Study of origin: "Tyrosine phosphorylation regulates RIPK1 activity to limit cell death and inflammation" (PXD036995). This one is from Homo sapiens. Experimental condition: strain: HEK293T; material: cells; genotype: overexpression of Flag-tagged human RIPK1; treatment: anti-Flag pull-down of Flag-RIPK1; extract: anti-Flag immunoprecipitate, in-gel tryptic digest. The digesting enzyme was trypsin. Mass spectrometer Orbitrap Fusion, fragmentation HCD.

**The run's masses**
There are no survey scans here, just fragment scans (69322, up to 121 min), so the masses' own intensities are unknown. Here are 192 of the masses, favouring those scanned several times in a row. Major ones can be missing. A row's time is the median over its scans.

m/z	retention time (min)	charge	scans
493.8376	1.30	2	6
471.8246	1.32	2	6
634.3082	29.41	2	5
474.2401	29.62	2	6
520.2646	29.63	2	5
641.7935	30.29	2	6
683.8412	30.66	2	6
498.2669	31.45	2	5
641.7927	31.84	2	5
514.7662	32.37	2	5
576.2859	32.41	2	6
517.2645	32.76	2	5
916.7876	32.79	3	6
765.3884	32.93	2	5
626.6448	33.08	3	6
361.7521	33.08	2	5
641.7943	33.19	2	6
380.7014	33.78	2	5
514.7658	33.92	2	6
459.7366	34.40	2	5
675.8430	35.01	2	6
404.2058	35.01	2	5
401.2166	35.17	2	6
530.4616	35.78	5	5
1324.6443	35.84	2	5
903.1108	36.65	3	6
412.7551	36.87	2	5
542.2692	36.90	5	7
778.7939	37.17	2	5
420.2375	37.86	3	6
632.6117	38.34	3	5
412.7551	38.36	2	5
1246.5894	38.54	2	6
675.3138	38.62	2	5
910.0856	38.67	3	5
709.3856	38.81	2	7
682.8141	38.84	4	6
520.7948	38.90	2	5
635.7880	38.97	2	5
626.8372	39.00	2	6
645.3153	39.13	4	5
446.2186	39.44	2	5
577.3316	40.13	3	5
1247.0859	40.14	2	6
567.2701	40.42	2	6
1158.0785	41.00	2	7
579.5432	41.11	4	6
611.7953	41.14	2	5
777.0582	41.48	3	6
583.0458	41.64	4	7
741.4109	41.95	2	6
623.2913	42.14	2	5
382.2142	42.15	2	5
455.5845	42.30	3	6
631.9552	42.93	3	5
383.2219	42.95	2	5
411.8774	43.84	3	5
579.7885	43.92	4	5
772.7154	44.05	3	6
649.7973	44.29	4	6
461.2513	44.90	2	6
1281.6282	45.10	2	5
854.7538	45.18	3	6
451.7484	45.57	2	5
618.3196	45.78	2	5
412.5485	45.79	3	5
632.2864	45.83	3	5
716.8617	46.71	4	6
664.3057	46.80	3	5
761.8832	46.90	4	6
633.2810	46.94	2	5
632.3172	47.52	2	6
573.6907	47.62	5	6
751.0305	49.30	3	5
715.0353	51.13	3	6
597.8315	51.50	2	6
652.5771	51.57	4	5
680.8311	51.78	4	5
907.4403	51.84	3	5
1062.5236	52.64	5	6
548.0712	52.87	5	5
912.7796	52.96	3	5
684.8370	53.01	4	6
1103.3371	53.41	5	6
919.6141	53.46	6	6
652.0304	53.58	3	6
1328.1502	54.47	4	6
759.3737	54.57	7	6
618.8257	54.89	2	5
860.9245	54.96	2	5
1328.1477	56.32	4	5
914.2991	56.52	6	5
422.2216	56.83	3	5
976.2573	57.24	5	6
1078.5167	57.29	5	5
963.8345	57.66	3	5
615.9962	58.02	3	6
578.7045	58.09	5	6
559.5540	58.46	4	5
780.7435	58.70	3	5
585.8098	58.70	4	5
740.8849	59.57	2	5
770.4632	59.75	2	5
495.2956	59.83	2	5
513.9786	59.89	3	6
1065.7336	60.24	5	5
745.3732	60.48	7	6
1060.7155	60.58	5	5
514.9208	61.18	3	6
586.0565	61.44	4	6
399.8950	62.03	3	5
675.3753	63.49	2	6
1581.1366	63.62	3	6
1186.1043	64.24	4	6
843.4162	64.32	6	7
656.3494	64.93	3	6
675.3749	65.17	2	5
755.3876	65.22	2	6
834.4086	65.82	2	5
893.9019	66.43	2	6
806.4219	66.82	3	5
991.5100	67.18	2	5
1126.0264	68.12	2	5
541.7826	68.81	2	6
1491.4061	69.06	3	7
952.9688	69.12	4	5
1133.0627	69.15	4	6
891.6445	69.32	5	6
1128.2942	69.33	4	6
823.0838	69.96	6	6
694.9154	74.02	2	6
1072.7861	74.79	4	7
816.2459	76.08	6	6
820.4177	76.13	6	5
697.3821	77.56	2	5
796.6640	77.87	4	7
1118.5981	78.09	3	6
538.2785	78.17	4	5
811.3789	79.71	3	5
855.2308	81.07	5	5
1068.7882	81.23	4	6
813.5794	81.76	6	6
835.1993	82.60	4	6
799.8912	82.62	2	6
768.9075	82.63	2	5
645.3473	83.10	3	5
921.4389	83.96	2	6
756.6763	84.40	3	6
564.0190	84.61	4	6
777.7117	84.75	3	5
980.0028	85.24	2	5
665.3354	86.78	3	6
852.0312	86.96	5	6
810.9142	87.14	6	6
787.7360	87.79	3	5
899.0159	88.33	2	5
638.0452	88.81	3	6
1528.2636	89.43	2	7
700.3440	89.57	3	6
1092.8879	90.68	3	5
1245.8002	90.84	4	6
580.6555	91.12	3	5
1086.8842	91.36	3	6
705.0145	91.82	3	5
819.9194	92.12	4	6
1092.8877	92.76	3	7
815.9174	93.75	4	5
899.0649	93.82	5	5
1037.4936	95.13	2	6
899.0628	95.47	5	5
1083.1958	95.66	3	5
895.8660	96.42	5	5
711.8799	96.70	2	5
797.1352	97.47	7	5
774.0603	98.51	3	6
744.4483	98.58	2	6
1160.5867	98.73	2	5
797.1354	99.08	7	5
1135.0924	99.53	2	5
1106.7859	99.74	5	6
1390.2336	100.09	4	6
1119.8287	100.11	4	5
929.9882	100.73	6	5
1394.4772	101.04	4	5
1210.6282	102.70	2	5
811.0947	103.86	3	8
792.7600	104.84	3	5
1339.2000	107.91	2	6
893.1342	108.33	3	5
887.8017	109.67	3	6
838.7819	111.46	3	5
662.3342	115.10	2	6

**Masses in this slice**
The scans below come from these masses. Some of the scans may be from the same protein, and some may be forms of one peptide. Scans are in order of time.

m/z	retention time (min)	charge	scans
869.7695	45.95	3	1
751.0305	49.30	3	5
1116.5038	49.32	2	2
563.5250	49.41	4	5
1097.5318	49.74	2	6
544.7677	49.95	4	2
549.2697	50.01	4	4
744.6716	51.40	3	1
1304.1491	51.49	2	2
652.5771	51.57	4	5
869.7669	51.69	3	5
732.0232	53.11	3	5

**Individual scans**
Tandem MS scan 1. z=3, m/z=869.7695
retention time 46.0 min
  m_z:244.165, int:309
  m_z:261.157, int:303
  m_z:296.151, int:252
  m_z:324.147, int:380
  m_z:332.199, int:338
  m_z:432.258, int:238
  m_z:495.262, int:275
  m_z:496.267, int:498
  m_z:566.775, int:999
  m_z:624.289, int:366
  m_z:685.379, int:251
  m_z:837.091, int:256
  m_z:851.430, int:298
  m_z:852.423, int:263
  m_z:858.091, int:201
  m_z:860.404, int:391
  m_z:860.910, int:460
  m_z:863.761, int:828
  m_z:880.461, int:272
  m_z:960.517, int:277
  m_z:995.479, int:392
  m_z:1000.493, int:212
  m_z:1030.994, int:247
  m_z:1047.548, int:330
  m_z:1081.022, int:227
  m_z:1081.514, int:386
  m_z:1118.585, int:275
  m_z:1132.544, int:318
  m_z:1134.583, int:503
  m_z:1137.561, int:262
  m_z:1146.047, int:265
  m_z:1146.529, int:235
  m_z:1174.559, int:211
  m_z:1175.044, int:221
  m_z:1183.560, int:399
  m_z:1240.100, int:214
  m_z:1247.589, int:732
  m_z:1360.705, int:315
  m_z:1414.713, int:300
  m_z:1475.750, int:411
Proposed peptide: KLGFTQSQIDEIDHDYERDGLK
Estimated confidence: 0.99
Alternatives: none close
Source protein: Receptor-interacting serine/threonine-protein kinase 1 (RIPK1, Q13546)
Fragment ions: {"y9^2+": 566.775, "y10^2+": 624.289, "precursor-H2O^3+": 863.761, "y7": 880.461, "y8": 995.479, "y17^2+": 1030.994, "y18^2+": 1081.514, "b10": 1118.585, "y9": 1132.544, "b19^2+": 1146.047, "y19-NH3^2+": 1146.529, "b20^2+": 1174.559, "y20-NH3^2+": 1175.044, "y20^2+": 1183.560, "y21^2+": 1240.100, "y10": 1247.589, "b12": 1360.705, "b13": 1475.750}

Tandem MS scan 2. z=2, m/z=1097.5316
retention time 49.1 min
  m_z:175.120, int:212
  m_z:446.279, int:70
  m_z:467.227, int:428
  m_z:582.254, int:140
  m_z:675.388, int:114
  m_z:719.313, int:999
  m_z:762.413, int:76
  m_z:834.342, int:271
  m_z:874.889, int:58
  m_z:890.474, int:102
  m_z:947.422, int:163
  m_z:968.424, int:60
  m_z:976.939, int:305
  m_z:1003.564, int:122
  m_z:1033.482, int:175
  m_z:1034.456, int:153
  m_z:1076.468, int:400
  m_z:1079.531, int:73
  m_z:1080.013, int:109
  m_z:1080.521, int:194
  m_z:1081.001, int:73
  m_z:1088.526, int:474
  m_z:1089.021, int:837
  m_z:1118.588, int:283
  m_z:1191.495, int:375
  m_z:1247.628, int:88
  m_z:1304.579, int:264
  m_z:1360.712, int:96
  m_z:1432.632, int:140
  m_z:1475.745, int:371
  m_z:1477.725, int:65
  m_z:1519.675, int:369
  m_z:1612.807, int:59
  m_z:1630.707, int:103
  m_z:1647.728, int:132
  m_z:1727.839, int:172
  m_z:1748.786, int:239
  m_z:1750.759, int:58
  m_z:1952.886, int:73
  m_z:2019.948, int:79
Relative to scan 1, the neutral mass is about 413.24 Da lighter. Recurring here: that scan's b10, b12 and b13. Moved by the same mass, divided by the ion's charge: that scan's y7 to 467.227 (y3 here), y8 to 582.254 (y4 here), y9 to 719.313 (y5 here), y10 to 834.342 (y6 here), y18^2+ to 874.889 (y14^2+ here).
Proposed peptide: KLGFTQSQIDEIDHDYER
Estimated confidence: 0.99
Alternatives: none close
Source protein: Receptor-interacting serine/threonine-protein kinase 1 (RIPK1, Q13546)
Fragment ions: {"y1": 175.120, "b4": 446.279, "y3": 467.227, "y4": 582.254, "b6": 675.388, "y5": 719.313, "b7": 762.413, "y6": 834.342, "y14^2+": 874.889, "b8": 890.474, "y7": 947.422, "y16-NH3^2+": 968.424, "y16^2+": 976.939, "b9": 1003.564, "y17^2+": 1033.482, "y8": 1076.468, "precursor-H2O^2+": 1088.526, "precursor-NH3^2+": 1089.021, "b10": 1118.588, "y9": 1191.495, "b11": 1247.628, "y10": 1304.579, "b12": 1360.712, "y11": 1432.632, "b13": 1475.745, "y12": 1519.675, "b14": 1612.807, "y13-NH3": 1630.707, "y13": 1647.728, "b15": 1727.839, "y14": 1748.786, "y16": 1952.886, "b17": 2019.948}

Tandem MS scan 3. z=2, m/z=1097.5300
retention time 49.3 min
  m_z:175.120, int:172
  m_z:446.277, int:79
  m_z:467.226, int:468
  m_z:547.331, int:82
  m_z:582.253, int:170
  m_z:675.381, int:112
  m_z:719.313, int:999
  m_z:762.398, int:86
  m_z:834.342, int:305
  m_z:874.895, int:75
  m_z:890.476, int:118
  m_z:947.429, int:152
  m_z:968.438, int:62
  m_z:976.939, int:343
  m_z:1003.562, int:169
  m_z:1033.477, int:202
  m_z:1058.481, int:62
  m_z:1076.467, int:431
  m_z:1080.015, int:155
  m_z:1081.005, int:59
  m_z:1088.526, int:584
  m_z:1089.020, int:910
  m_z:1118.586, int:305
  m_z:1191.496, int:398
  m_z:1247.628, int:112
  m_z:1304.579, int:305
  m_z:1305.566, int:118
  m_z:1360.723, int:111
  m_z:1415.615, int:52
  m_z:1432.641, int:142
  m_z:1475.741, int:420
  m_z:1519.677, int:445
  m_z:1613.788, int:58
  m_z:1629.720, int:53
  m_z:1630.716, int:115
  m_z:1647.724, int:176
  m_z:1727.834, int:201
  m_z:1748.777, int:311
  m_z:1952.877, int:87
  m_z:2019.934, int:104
The same precursor as scan 2 and at about the same time. The peaks in common include that scan's y11, y12, y13, y14, y14^2+, y16, y16^2+ and y17^2+.
Proposed peptide: KLGFTQSQIDEIDHDYER
Estimated confidence: 0.99
Alternatives: none close
Source protein: Receptor-interacting serine/threonine-protein kinase 1 (RIPK1, Q13546)
Fragment ions: {"y1": 175.120, "b4": 446.277, "y3": 467.226, "b5": 547.331, "y4": 582.253, "b6": 675.381, "y5": 719.313, "y6": 834.342, "y14^2+": 874.895, "b8": 890.476, "y7": 947.429, "y16^2+": 976.939, "b9": 1003.562, "y17^2+": 1033.477, "y8": 1076.467, "precursor-H2O^2+": 1088.526, "precursor-NH3^2+": 1089.020, "b10": 1118.586, "y9": 1191.496, "b11": 1247.628, "y10": 1304.579, "b12": 1360.723, "y11-NH3": 1415.615, "y11": 1432.641, "b13": 1475.741, "y12": 1519.677, "y13-H2O": 1629.720, "y13-NH3": 1630.716, "y13": 1647.724, "b15": 1727.834, "y14": 1748.777, "y16": 1952.877, "b17": 2019.934}

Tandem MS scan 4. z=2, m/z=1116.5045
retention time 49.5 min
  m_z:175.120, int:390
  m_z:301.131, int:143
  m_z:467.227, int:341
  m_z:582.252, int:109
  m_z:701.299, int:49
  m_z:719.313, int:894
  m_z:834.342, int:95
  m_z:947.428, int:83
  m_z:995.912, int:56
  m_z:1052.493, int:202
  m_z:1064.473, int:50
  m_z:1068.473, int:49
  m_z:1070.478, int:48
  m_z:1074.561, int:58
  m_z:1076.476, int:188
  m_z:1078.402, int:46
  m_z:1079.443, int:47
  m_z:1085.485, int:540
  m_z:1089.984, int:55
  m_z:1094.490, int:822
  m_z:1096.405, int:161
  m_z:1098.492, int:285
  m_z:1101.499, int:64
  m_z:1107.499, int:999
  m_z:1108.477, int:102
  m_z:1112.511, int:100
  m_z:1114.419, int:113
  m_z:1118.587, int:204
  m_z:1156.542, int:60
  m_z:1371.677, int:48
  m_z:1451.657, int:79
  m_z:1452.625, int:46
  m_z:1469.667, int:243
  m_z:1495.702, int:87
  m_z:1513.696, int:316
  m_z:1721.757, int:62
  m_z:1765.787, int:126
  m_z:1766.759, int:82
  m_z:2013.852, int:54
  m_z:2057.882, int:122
Proposed peptide: KLGFTQSQIDEIDHDYER + a calcium ion in place of two protons (+37.947 Da) (site open)
Estimated confidence: 0.40
Alternatives: none close
Source protein: Receptor-interacting serine/threonine-protein kinase 1 (RIPK1, Q13546), if the peptide is right
Fragment ions: {"y1": 175.120, "y3": 467.227, "y4": 582.252, "y5-H2O": 701.299, "y5": 719.313, "y6": 834.342, "y7": 947.428, "y16^2+": 995.912, "y8-H2O": 1096.405, "precursor-H2O^2+": 1107.499, "y8": 1114.419, "b10": 1118.587, "b13": 1513.696, "b15": 1765.787, "b17": 2057.882}

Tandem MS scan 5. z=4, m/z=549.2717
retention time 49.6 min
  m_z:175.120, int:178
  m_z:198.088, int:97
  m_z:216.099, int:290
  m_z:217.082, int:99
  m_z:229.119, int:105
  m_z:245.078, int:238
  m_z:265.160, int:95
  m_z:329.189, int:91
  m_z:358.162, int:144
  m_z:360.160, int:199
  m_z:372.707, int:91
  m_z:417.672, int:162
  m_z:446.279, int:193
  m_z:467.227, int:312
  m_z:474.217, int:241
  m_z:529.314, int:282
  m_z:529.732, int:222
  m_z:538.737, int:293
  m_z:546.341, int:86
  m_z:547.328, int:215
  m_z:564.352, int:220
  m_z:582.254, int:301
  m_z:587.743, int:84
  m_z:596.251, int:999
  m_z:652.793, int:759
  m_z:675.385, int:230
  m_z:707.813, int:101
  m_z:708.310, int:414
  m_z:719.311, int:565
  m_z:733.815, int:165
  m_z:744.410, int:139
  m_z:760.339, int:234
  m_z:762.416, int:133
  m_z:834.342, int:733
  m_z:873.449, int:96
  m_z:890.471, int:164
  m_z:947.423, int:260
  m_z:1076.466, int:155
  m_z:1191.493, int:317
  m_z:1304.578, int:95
Same neutral mass as scan 2, at another charge. Recurring here: scan 2's y3, y4, y5, y6, y7, y8, y9 and y10.
Proposed peptide: KLGFTQSQIDEIDHDYER
Estimated confidence: 0.99
Alternatives: none close
Source protein: Receptor-interacting serine/threonine-protein kinase 1 (RIPK1, Q13546)
Fragment ions: {"y1": 175.120, "int. QS-H2O": 198.088, "int. QS": 216.099, "int. DE-CO": 217.082, "int. ID": 229.119, "int. DE": 245.078, "b5-H2O^2+": 265.160, "b6-H2O^2+": 329.189, "int. IDE": 358.162, "y5^2+": 360.160, "b7-H2O^2+": 372.707, "y6^2+": 417.672, "b4": 446.279, "y3": 467.227, "y7^2+": 474.217, "b5-H2O": 529.314, "y8-H2O^2+": 529.732, "y8^2+": 538.737, "b5": 547.328, "y4": 582.254, "y9-NH3^2+": 587.743, "y9^2+": 596.251, "y10^2+": 652.793, "b6": 675.385, "y11-H2O^2+": 707.813, "y11-NH3^2+": 708.310, "y5": 719.311, "b7-H2O": 744.410, "y12^2+": 760.339, "b7": 762.416, "y6": 834.342, "b8-NH3": 873.449, "b8": 890.471, "y7": 947.423, "y8": 1076.466, "y9": 1191.493, "y10": 1304.578}

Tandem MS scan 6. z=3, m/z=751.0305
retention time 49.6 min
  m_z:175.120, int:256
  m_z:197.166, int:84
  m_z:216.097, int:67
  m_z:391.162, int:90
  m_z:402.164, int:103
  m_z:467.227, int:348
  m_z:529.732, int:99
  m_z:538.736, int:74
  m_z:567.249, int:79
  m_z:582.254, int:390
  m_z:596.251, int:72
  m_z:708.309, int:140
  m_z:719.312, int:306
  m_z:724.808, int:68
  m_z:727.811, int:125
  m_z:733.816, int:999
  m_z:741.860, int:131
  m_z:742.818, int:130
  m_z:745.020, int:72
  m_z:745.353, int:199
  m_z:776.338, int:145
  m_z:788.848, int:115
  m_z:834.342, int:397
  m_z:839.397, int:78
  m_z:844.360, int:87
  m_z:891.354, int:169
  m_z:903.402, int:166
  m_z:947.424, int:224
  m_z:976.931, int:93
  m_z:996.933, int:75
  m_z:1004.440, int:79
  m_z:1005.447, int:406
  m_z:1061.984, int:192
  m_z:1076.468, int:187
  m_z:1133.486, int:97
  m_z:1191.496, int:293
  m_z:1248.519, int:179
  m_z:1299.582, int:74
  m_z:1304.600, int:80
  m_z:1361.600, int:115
Proposed peptide: KLGFTQSQIDE(+57.02)IDHDYER
Estimated confidence: 0.25
Alternatives: KLGFTQSQID(+57.02)EIDHDYER, probability 0.25; KLGFTQSQIDEIDH(+57.02)DYER, probability 0.10
Source protein: Receptor-interacting serine/threonine-protein kinase 1 (RIPK1, Q13546), if the peptide is right
Fragment ions under the best match: {"y1": 175.120, "int. QS": 216.097, "y3": 467.227, "y8^2+": 567.249, "y4": 582.254, "y5": 719.312, "precursor-H2O^3+": 745.020, "precursor-NH3^3+": 745.353, "y12^2+": 788.848, "y6": 834.342, "y13-NH3^2+": 844.360, "y14^2+": 903.402, "y7": 947.424, "y15^2+": 976.931, "y16-NH3^2+": 996.933, "y16^2+": 1005.447, "y17^2+": 1061.984, "y8": 1133.486, "y9": 1248.519, "y10": 1361.600}

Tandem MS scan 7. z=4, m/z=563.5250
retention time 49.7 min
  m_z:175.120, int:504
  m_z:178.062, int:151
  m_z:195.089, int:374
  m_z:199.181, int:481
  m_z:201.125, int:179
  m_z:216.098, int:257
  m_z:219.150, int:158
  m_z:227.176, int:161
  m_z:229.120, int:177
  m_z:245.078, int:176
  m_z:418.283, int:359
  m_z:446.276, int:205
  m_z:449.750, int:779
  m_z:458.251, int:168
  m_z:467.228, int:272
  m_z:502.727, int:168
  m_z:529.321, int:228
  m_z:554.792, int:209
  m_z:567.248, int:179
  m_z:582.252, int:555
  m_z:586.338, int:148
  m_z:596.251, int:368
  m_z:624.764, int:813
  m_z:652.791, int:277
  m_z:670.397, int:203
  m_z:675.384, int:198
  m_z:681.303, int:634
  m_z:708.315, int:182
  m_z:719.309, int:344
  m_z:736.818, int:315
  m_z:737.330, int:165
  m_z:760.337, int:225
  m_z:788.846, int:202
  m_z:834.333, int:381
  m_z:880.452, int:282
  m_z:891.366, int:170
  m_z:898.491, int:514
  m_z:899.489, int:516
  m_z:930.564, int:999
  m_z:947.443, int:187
Proposed peptide: KLGFTQSQIDEID(+57.02)HDYER
Estimated confidence: 0.40
Alternatives: KLGFTQSQIDE(+57.02)IDHDYER, probability 0.15; KLGFTQSQIDEIDH(+57.02)DYER, probability 0.15
Source protein: Receptor-interacting serine/threonine-protein kinase 1 (RIPK1, Q13546), if the peptide is right
Fragment ions under the best match: {"y1": 175.120, "a4": 418.283, "b4": 446.276, "y3": 467.228, "y7^2+": 502.727, "b5-H2O": 529.321, "y8^2+": 567.248, "y4": 582.252, "y9^2+": 624.764, "b6": 675.384, "y10^2+": 681.303, "y5": 719.309, "y11-NH3^2+": 736.818, "y12^2+": 788.846, "y6": 891.366}

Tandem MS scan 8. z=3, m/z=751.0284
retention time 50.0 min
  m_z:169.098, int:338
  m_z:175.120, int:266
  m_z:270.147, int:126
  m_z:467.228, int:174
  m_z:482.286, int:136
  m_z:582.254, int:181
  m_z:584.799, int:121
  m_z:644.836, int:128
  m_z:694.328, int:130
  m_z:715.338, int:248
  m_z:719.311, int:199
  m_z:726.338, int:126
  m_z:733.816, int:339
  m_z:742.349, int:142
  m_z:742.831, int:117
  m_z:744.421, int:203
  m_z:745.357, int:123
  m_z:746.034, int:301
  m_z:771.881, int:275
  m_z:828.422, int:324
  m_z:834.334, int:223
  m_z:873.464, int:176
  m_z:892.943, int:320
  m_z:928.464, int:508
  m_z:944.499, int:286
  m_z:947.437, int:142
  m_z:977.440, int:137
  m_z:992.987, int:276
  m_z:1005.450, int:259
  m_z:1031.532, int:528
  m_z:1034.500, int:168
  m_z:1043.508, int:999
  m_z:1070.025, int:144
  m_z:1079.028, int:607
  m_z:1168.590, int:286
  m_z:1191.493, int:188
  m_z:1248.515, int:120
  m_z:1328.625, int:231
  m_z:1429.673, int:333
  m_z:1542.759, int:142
Proposed peptide: KLGFTQSQIDE(+57.02)IDHDYER
Estimated confidence: 0.15
Alternatives: KLGFTQSQID(+57.02)EIDHDYER, probability 0.10; K(+57.02)LGFTQSQIDEIDHDYER, probability 0.10
Source protein: Receptor-interacting serine/threonine-protein kinase 1 (RIPK1, Q13546), if the peptide is right
Fragment ions under the best match: {"y1": 175.120, "y3": 467.228, "y4": 582.254, "y5": 719.311, "precursor-NH3^3+": 745.357, "y6": 834.334, "b8-NH3": 873.464, "b15^2+": 892.943, "y7": 947.437, "y16^2+": 1005.450, "y9": 1248.515}

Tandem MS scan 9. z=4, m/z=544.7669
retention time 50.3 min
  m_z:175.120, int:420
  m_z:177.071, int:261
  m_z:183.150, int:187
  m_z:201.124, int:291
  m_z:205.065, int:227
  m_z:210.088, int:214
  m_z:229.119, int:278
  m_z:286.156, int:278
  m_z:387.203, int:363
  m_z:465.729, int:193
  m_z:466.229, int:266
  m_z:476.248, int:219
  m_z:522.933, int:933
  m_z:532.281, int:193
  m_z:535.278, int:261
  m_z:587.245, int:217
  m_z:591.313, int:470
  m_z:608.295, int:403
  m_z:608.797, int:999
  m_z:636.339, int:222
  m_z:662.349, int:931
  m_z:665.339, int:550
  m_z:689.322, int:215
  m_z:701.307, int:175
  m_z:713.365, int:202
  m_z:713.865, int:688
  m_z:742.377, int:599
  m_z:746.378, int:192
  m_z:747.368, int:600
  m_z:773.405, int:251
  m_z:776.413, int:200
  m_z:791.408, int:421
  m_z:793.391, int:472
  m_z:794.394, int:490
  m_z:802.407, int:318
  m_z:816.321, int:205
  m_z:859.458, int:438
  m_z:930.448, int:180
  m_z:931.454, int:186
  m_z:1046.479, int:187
Proposed peptide: no reliable match

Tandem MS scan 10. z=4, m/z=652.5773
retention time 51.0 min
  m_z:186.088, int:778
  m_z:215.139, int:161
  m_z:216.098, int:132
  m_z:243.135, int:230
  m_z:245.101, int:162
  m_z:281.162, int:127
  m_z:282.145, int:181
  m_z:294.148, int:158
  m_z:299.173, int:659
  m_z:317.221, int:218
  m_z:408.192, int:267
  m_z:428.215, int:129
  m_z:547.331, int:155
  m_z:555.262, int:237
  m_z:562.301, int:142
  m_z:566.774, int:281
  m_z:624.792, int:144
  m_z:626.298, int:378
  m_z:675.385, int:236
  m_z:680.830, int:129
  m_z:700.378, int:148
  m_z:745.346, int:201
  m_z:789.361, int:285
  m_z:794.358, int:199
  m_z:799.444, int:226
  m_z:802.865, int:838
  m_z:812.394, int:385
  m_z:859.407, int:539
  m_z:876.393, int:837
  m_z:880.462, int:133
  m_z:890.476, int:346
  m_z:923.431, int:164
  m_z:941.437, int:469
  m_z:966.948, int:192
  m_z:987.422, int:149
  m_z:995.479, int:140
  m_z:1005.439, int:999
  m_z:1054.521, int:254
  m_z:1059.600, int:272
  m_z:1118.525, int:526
Same neutral mass as scan 1, in a different charge state, but 5 min later. Recurring here: that scan's y7, y8 and y9^2+.
Proposed peptide: KLGFTQSQIDEIDHDYERDGLK
Estimated confidence: 0.99
Alternatives: none close
Source protein: Receptor-interacting serine/threonine-protein kinase 1 (RIPK1, Q13546)
Fragment ions: {"y3": 317.221, "b5": 547.331, "y9^2+": 566.774, "b6": 675.385, "y11^2+": 680.830, "y12^2+": 745.346, "y20^3+": 789.361, "y13-NH3^2+": 794.358, "y13^2+": 802.865, "y14^2+": 859.407, "y7": 880.462, "b8": 890.476, "y15^2+": 923.431, "y16^2+": 966.948, "y8": 995.479}
Another precursor seems to contribute: NALESYAFNM(+15.99)K [z=2] - b2 186.088, y2 294.148, b3 299.173, y3 408.192, b4 428.215, y4 555.262, y5 626.298, y7 876.393, y8 1005.439, y9 1118.525

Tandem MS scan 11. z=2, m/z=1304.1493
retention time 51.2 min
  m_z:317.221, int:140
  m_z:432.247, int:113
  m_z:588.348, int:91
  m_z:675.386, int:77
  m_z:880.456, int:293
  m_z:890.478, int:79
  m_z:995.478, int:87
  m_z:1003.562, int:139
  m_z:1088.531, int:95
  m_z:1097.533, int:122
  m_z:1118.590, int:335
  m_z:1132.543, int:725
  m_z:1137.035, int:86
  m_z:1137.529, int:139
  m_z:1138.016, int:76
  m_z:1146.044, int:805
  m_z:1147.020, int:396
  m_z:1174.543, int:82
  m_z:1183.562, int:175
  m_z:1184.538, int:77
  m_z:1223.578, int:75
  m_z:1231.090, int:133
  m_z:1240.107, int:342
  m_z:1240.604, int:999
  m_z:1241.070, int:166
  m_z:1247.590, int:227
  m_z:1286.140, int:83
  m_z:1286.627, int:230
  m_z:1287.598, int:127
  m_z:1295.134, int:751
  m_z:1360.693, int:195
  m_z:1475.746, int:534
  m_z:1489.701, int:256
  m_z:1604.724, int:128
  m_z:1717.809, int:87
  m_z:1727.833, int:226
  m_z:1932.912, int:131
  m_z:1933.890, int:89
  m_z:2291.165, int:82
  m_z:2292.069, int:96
The same neutral mass as scan 1, in a different charge state, but 5 min later. Shared peaks include scan 1's b13, b19^2+, b20^2+, y7, y8, y9, y20^2+ and y21^2+.
Proposed peptide: KLGFTQSQIDEIDHDYERDGLK
Estimated confidence: 0.99
Alternatives: none close
Source protein: Receptor-interacting serine/threonine-protein kinase 1 (RIPK1, Q13546)
Fragment ions: {"y3": 317.221, "y4": 432.247, "y5": 588.348, "b6": 675.386, "y7": 880.456, "b8": 890.478, "y8": 995.478, "b9": 1003.562, "b18^2+": 1088.531, "b10": 1118.590, "y9": 1132.543, "b19-H2O^2+": 1137.035, "b19-NH3^2+": 1137.529, "b19^2+": 1146.044, "b20^2+": 1174.543, "y20^2+": 1183.562, "b21^2+": 1231.090, "y21^2+": 1240.107, "precursor-H2O^2+": 1295.134, "b13": 1475.746, "y12": 1489.701, "y13": 1604.724, "y14": 1717.809, "b15": 1727.833, "y16": 1932.912, "y19-NH3": 2292.069}

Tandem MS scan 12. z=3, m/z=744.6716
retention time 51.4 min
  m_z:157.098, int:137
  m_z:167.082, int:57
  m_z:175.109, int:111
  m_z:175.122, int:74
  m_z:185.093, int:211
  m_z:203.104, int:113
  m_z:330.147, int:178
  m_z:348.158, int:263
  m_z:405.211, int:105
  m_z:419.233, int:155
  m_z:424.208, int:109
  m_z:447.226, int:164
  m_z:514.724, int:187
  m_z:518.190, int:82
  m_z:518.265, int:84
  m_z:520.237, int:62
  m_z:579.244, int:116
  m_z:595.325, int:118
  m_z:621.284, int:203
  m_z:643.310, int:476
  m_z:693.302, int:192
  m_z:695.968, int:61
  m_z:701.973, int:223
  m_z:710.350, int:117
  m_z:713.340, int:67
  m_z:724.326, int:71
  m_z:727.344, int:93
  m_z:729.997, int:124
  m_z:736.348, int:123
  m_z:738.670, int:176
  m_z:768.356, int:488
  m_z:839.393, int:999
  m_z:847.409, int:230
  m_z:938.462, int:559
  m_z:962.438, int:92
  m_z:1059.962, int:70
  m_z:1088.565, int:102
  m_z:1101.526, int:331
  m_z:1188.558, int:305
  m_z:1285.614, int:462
Proposed peptide: unidentified

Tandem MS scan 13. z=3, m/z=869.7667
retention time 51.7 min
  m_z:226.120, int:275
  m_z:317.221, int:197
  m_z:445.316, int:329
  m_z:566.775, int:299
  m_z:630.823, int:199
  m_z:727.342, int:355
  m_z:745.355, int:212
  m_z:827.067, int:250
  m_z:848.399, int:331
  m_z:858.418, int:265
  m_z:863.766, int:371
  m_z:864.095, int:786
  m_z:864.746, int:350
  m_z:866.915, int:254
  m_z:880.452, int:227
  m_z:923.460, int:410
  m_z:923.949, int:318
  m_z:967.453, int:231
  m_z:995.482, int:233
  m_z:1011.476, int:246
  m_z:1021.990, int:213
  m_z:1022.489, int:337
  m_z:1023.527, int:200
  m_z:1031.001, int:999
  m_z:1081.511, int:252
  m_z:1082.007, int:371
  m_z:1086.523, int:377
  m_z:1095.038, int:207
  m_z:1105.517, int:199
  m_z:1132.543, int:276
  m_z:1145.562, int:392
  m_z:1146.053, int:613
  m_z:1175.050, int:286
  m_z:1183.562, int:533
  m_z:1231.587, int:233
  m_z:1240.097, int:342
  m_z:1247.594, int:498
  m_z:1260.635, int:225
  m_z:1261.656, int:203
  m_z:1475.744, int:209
Same neutral mass as scan 10, at another charge. Recurring here: scan 10's y3, y7, y8, y9^2+ and y12^2+.
Proposed peptide: KLGFTQSQIDEIDHDYERDGLK
Estimated confidence: 0.90
Alternatives: none close
Source protein: Receptor-interacting serine/threonine-protein kinase 1 (RIPK1, Q13546)
Fragment ions: {"y3": 317.221, "y9^2+": 566.775, "y12^2+": 745.355, "y21^3+": 827.067, "precursor-H2O^3+": 863.766, "precursor-NH3^3+": 864.095, "y7": 880.452, "y8": 995.482, "y17-H2O^2+": 1021.990, "y17-H2O^2+ M+1": 1022.489, "y18^2+": 1081.511, "y18^2+ M+1": 1082.007, "y9": 1132.543, "b19^2+": 1146.053, "y20-NH3^2+": 1175.050, "y20^2+": 1183.562, "y21-NH3^2+": 1231.587, "y21^2+": 1240.097, "b13": 1475.744}

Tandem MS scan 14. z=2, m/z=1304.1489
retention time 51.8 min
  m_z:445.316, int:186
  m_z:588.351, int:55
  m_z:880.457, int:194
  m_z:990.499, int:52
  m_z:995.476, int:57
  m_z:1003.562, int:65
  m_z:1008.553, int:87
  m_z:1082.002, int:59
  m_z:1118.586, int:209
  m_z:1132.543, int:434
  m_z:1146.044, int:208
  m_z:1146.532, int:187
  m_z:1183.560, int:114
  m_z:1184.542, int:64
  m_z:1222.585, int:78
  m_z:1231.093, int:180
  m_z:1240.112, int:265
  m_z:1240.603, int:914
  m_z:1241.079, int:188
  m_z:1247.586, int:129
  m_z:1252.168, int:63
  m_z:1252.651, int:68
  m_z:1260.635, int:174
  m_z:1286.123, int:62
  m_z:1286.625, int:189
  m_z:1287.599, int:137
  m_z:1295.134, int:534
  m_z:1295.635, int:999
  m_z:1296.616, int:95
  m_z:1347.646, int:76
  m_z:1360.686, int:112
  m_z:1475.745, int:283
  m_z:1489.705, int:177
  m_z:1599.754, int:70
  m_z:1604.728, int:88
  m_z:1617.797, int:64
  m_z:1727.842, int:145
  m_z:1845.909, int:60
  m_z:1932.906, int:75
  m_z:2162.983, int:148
Same precursor as scan 11. The peaks in common include scan 11's y7, y8, y9, y12, y13, y16, y20^2+ and y21^2+.
Proposed peptide: KLGFTQSQIDEIDHDYERDGLK
Estimated confidence: 0.99
Alternatives: none close
Source protein: Receptor-interacting serine/threonine-protein kinase 1 (RIPK1, Q13546)
Fragment ions: {"y5": 588.351, "y7": 880.457, "y8": 995.476, "b9": 1003.562, "b10": 1118.586, "y9": 1132.543, "b19^2+": 1146.044, "y19-NH3^2+": 1146.532, "y20^2+": 1183.560, "b21-NH3^2+": 1222.585, "b21^2+": 1231.093, "y21^2+": 1240.112, "y10": 1247.586, "precursor-H2O^2+": 1295.134, "precursor-NH3^2+": 1295.635, "b13": 1475.745, "y12": 1489.705, "y13": 1604.728, "b15": 1727.842, "y16": 1932.906}

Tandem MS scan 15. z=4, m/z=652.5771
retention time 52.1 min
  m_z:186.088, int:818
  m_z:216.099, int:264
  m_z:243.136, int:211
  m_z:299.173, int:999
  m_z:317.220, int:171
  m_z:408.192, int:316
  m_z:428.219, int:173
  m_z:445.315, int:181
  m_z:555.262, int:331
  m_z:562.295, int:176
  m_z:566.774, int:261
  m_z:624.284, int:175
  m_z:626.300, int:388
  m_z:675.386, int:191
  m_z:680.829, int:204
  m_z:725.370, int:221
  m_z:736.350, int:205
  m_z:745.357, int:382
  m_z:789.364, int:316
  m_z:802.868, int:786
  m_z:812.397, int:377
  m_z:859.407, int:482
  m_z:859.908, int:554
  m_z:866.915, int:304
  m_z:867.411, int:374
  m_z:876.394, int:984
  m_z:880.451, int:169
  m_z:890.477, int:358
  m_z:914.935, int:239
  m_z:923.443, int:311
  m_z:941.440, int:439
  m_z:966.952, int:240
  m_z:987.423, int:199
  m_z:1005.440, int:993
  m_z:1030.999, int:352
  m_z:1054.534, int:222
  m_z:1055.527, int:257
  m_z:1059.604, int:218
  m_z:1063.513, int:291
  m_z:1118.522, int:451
The same precursor as scan 10. The peaks in common include scan 10's y9^2+, y11^2+, y12^2+, y13^2+, y14^2+, y15^2+, y16^2+ and y20^3+.
Proposed peptide: KLGFTQSQIDEIDHDYERDGLK
Estimated confidence: 0.99
Alternatives: none close
Source protein: Receptor-interacting serine/threonine-protein kinase 1 (RIPK1, Q13546)
Fragment ions: {"y3": 317.220, "y9^2+": 566.774, "y10^2+": 624.284, "b6": 675.386, "y11^2+": 680.829, "y12-H2O^2+": 736.350, "y12^2+": 745.357, "y20^3+": 789.364, "y13^2+": 802.868, "y14^2+": 859.407, "y14^2+ M+1": 859.908, "y7": 880.451, "b8": 890.477, "y15-NH3^2+": 914.935, "y15^2+": 923.443, "y16^2+": 966.952, "y17^2+": 1030.999}
Another precursor seems to contribute: NALESYAFNM(+15.99)K [z=2] - b2 186.088, b3 299.173, y3 408.192, b4 428.219, y4 555.262, y5 626.300, y7 876.394, y8 1005.440, y9 1118.522

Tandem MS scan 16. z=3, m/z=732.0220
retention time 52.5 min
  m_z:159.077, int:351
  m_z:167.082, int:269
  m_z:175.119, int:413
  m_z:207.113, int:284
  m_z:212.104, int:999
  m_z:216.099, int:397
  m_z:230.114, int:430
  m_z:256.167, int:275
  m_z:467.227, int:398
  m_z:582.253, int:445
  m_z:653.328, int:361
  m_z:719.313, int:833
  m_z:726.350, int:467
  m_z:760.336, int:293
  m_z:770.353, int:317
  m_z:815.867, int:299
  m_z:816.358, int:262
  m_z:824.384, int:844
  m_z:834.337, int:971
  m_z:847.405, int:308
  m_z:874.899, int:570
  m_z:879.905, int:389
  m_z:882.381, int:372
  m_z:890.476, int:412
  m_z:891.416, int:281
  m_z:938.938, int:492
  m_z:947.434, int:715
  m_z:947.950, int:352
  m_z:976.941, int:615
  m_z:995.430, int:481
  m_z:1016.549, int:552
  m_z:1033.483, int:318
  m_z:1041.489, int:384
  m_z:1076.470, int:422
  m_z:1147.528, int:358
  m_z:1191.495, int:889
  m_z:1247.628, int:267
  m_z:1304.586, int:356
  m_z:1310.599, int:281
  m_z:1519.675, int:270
The same neutral mass as scan 3, in a different charge state, but 3 min later. Recurring here: scan 3's y7, y8, y9, y10, y12, y14^2+, y16^2+ and y17^2+.
Proposed peptide: KLGFTQSQIDEIDHDYER
Estimated confidence: 0.99
Alternatives: none close
Source protein: Receptor-interacting serine/threonine-protein kinase 1 (RIPK1, Q13546)
Fragment ions: {"y1": 175.119, "int. TQ-H2O": 212.104, "int. QS": 216.099, "int. TQ": 230.114, "y3": 467.227, "y4": 582.253, "y5": 719.313, "precursor-NH3^3+": 726.350, "y12^2+": 760.336, "y13-NH3^2+": 815.867, "y6": 834.337, "y14^2+": 874.899, "b8": 890.476, "y7": 947.434, "y16^2+": 976.941, "y17^2+": 1033.483, "y8": 1076.470, "y9": 1191.495, "b11": 1247.628, "y10": 1304.586, "y12": 1519.675}

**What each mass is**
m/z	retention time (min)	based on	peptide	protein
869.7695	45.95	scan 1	KLGFTQSQIDEIDHDYERDGLK	RIPK1
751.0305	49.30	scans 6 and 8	KLGFTQSQIDE(+57.02)IDHDYER (only a guess)	RIPK1, if the peptide is right
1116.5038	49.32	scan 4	KLGFTQSQIDEIDHDYER plus a calcium ion in place of two protons (+37.947 Da), site not determined (only a guess)	RIPK1, if the peptide is right
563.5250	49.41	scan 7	KLGFTQSQIDEID(+57.02)HDYER (only a guess)	RIPK1, if the peptide is right
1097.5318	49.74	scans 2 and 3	KLGFTQSQIDEIDHDYER	RIPK1
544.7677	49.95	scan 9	unknown	-
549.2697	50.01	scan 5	KLGFTQSQIDEIDHDYER	RIPK1
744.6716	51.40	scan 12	unknown	-
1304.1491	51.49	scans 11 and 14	KLGFTQSQIDEIDHDYERDGLK	RIPK1
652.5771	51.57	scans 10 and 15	KLGFTQSQIDEIDHDYERDGLK	RIPK1
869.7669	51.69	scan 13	KLGFTQSQIDEIDHDYERDGLK	RIPK1
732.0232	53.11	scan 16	KLGFTQSQIDEIDHDYER	RIPK1

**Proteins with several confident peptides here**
- Scans 1, 2, 3, 5, 10, 11, 13, 14, 15 and 16: 2 peptides of Receptor-interacting serine/threonine-protein kinase 1 (RIPK1, Q13546). These scans cover residues 604-625 of its 671 residues. Scans 4, 6, 7 and 8 may belong here too.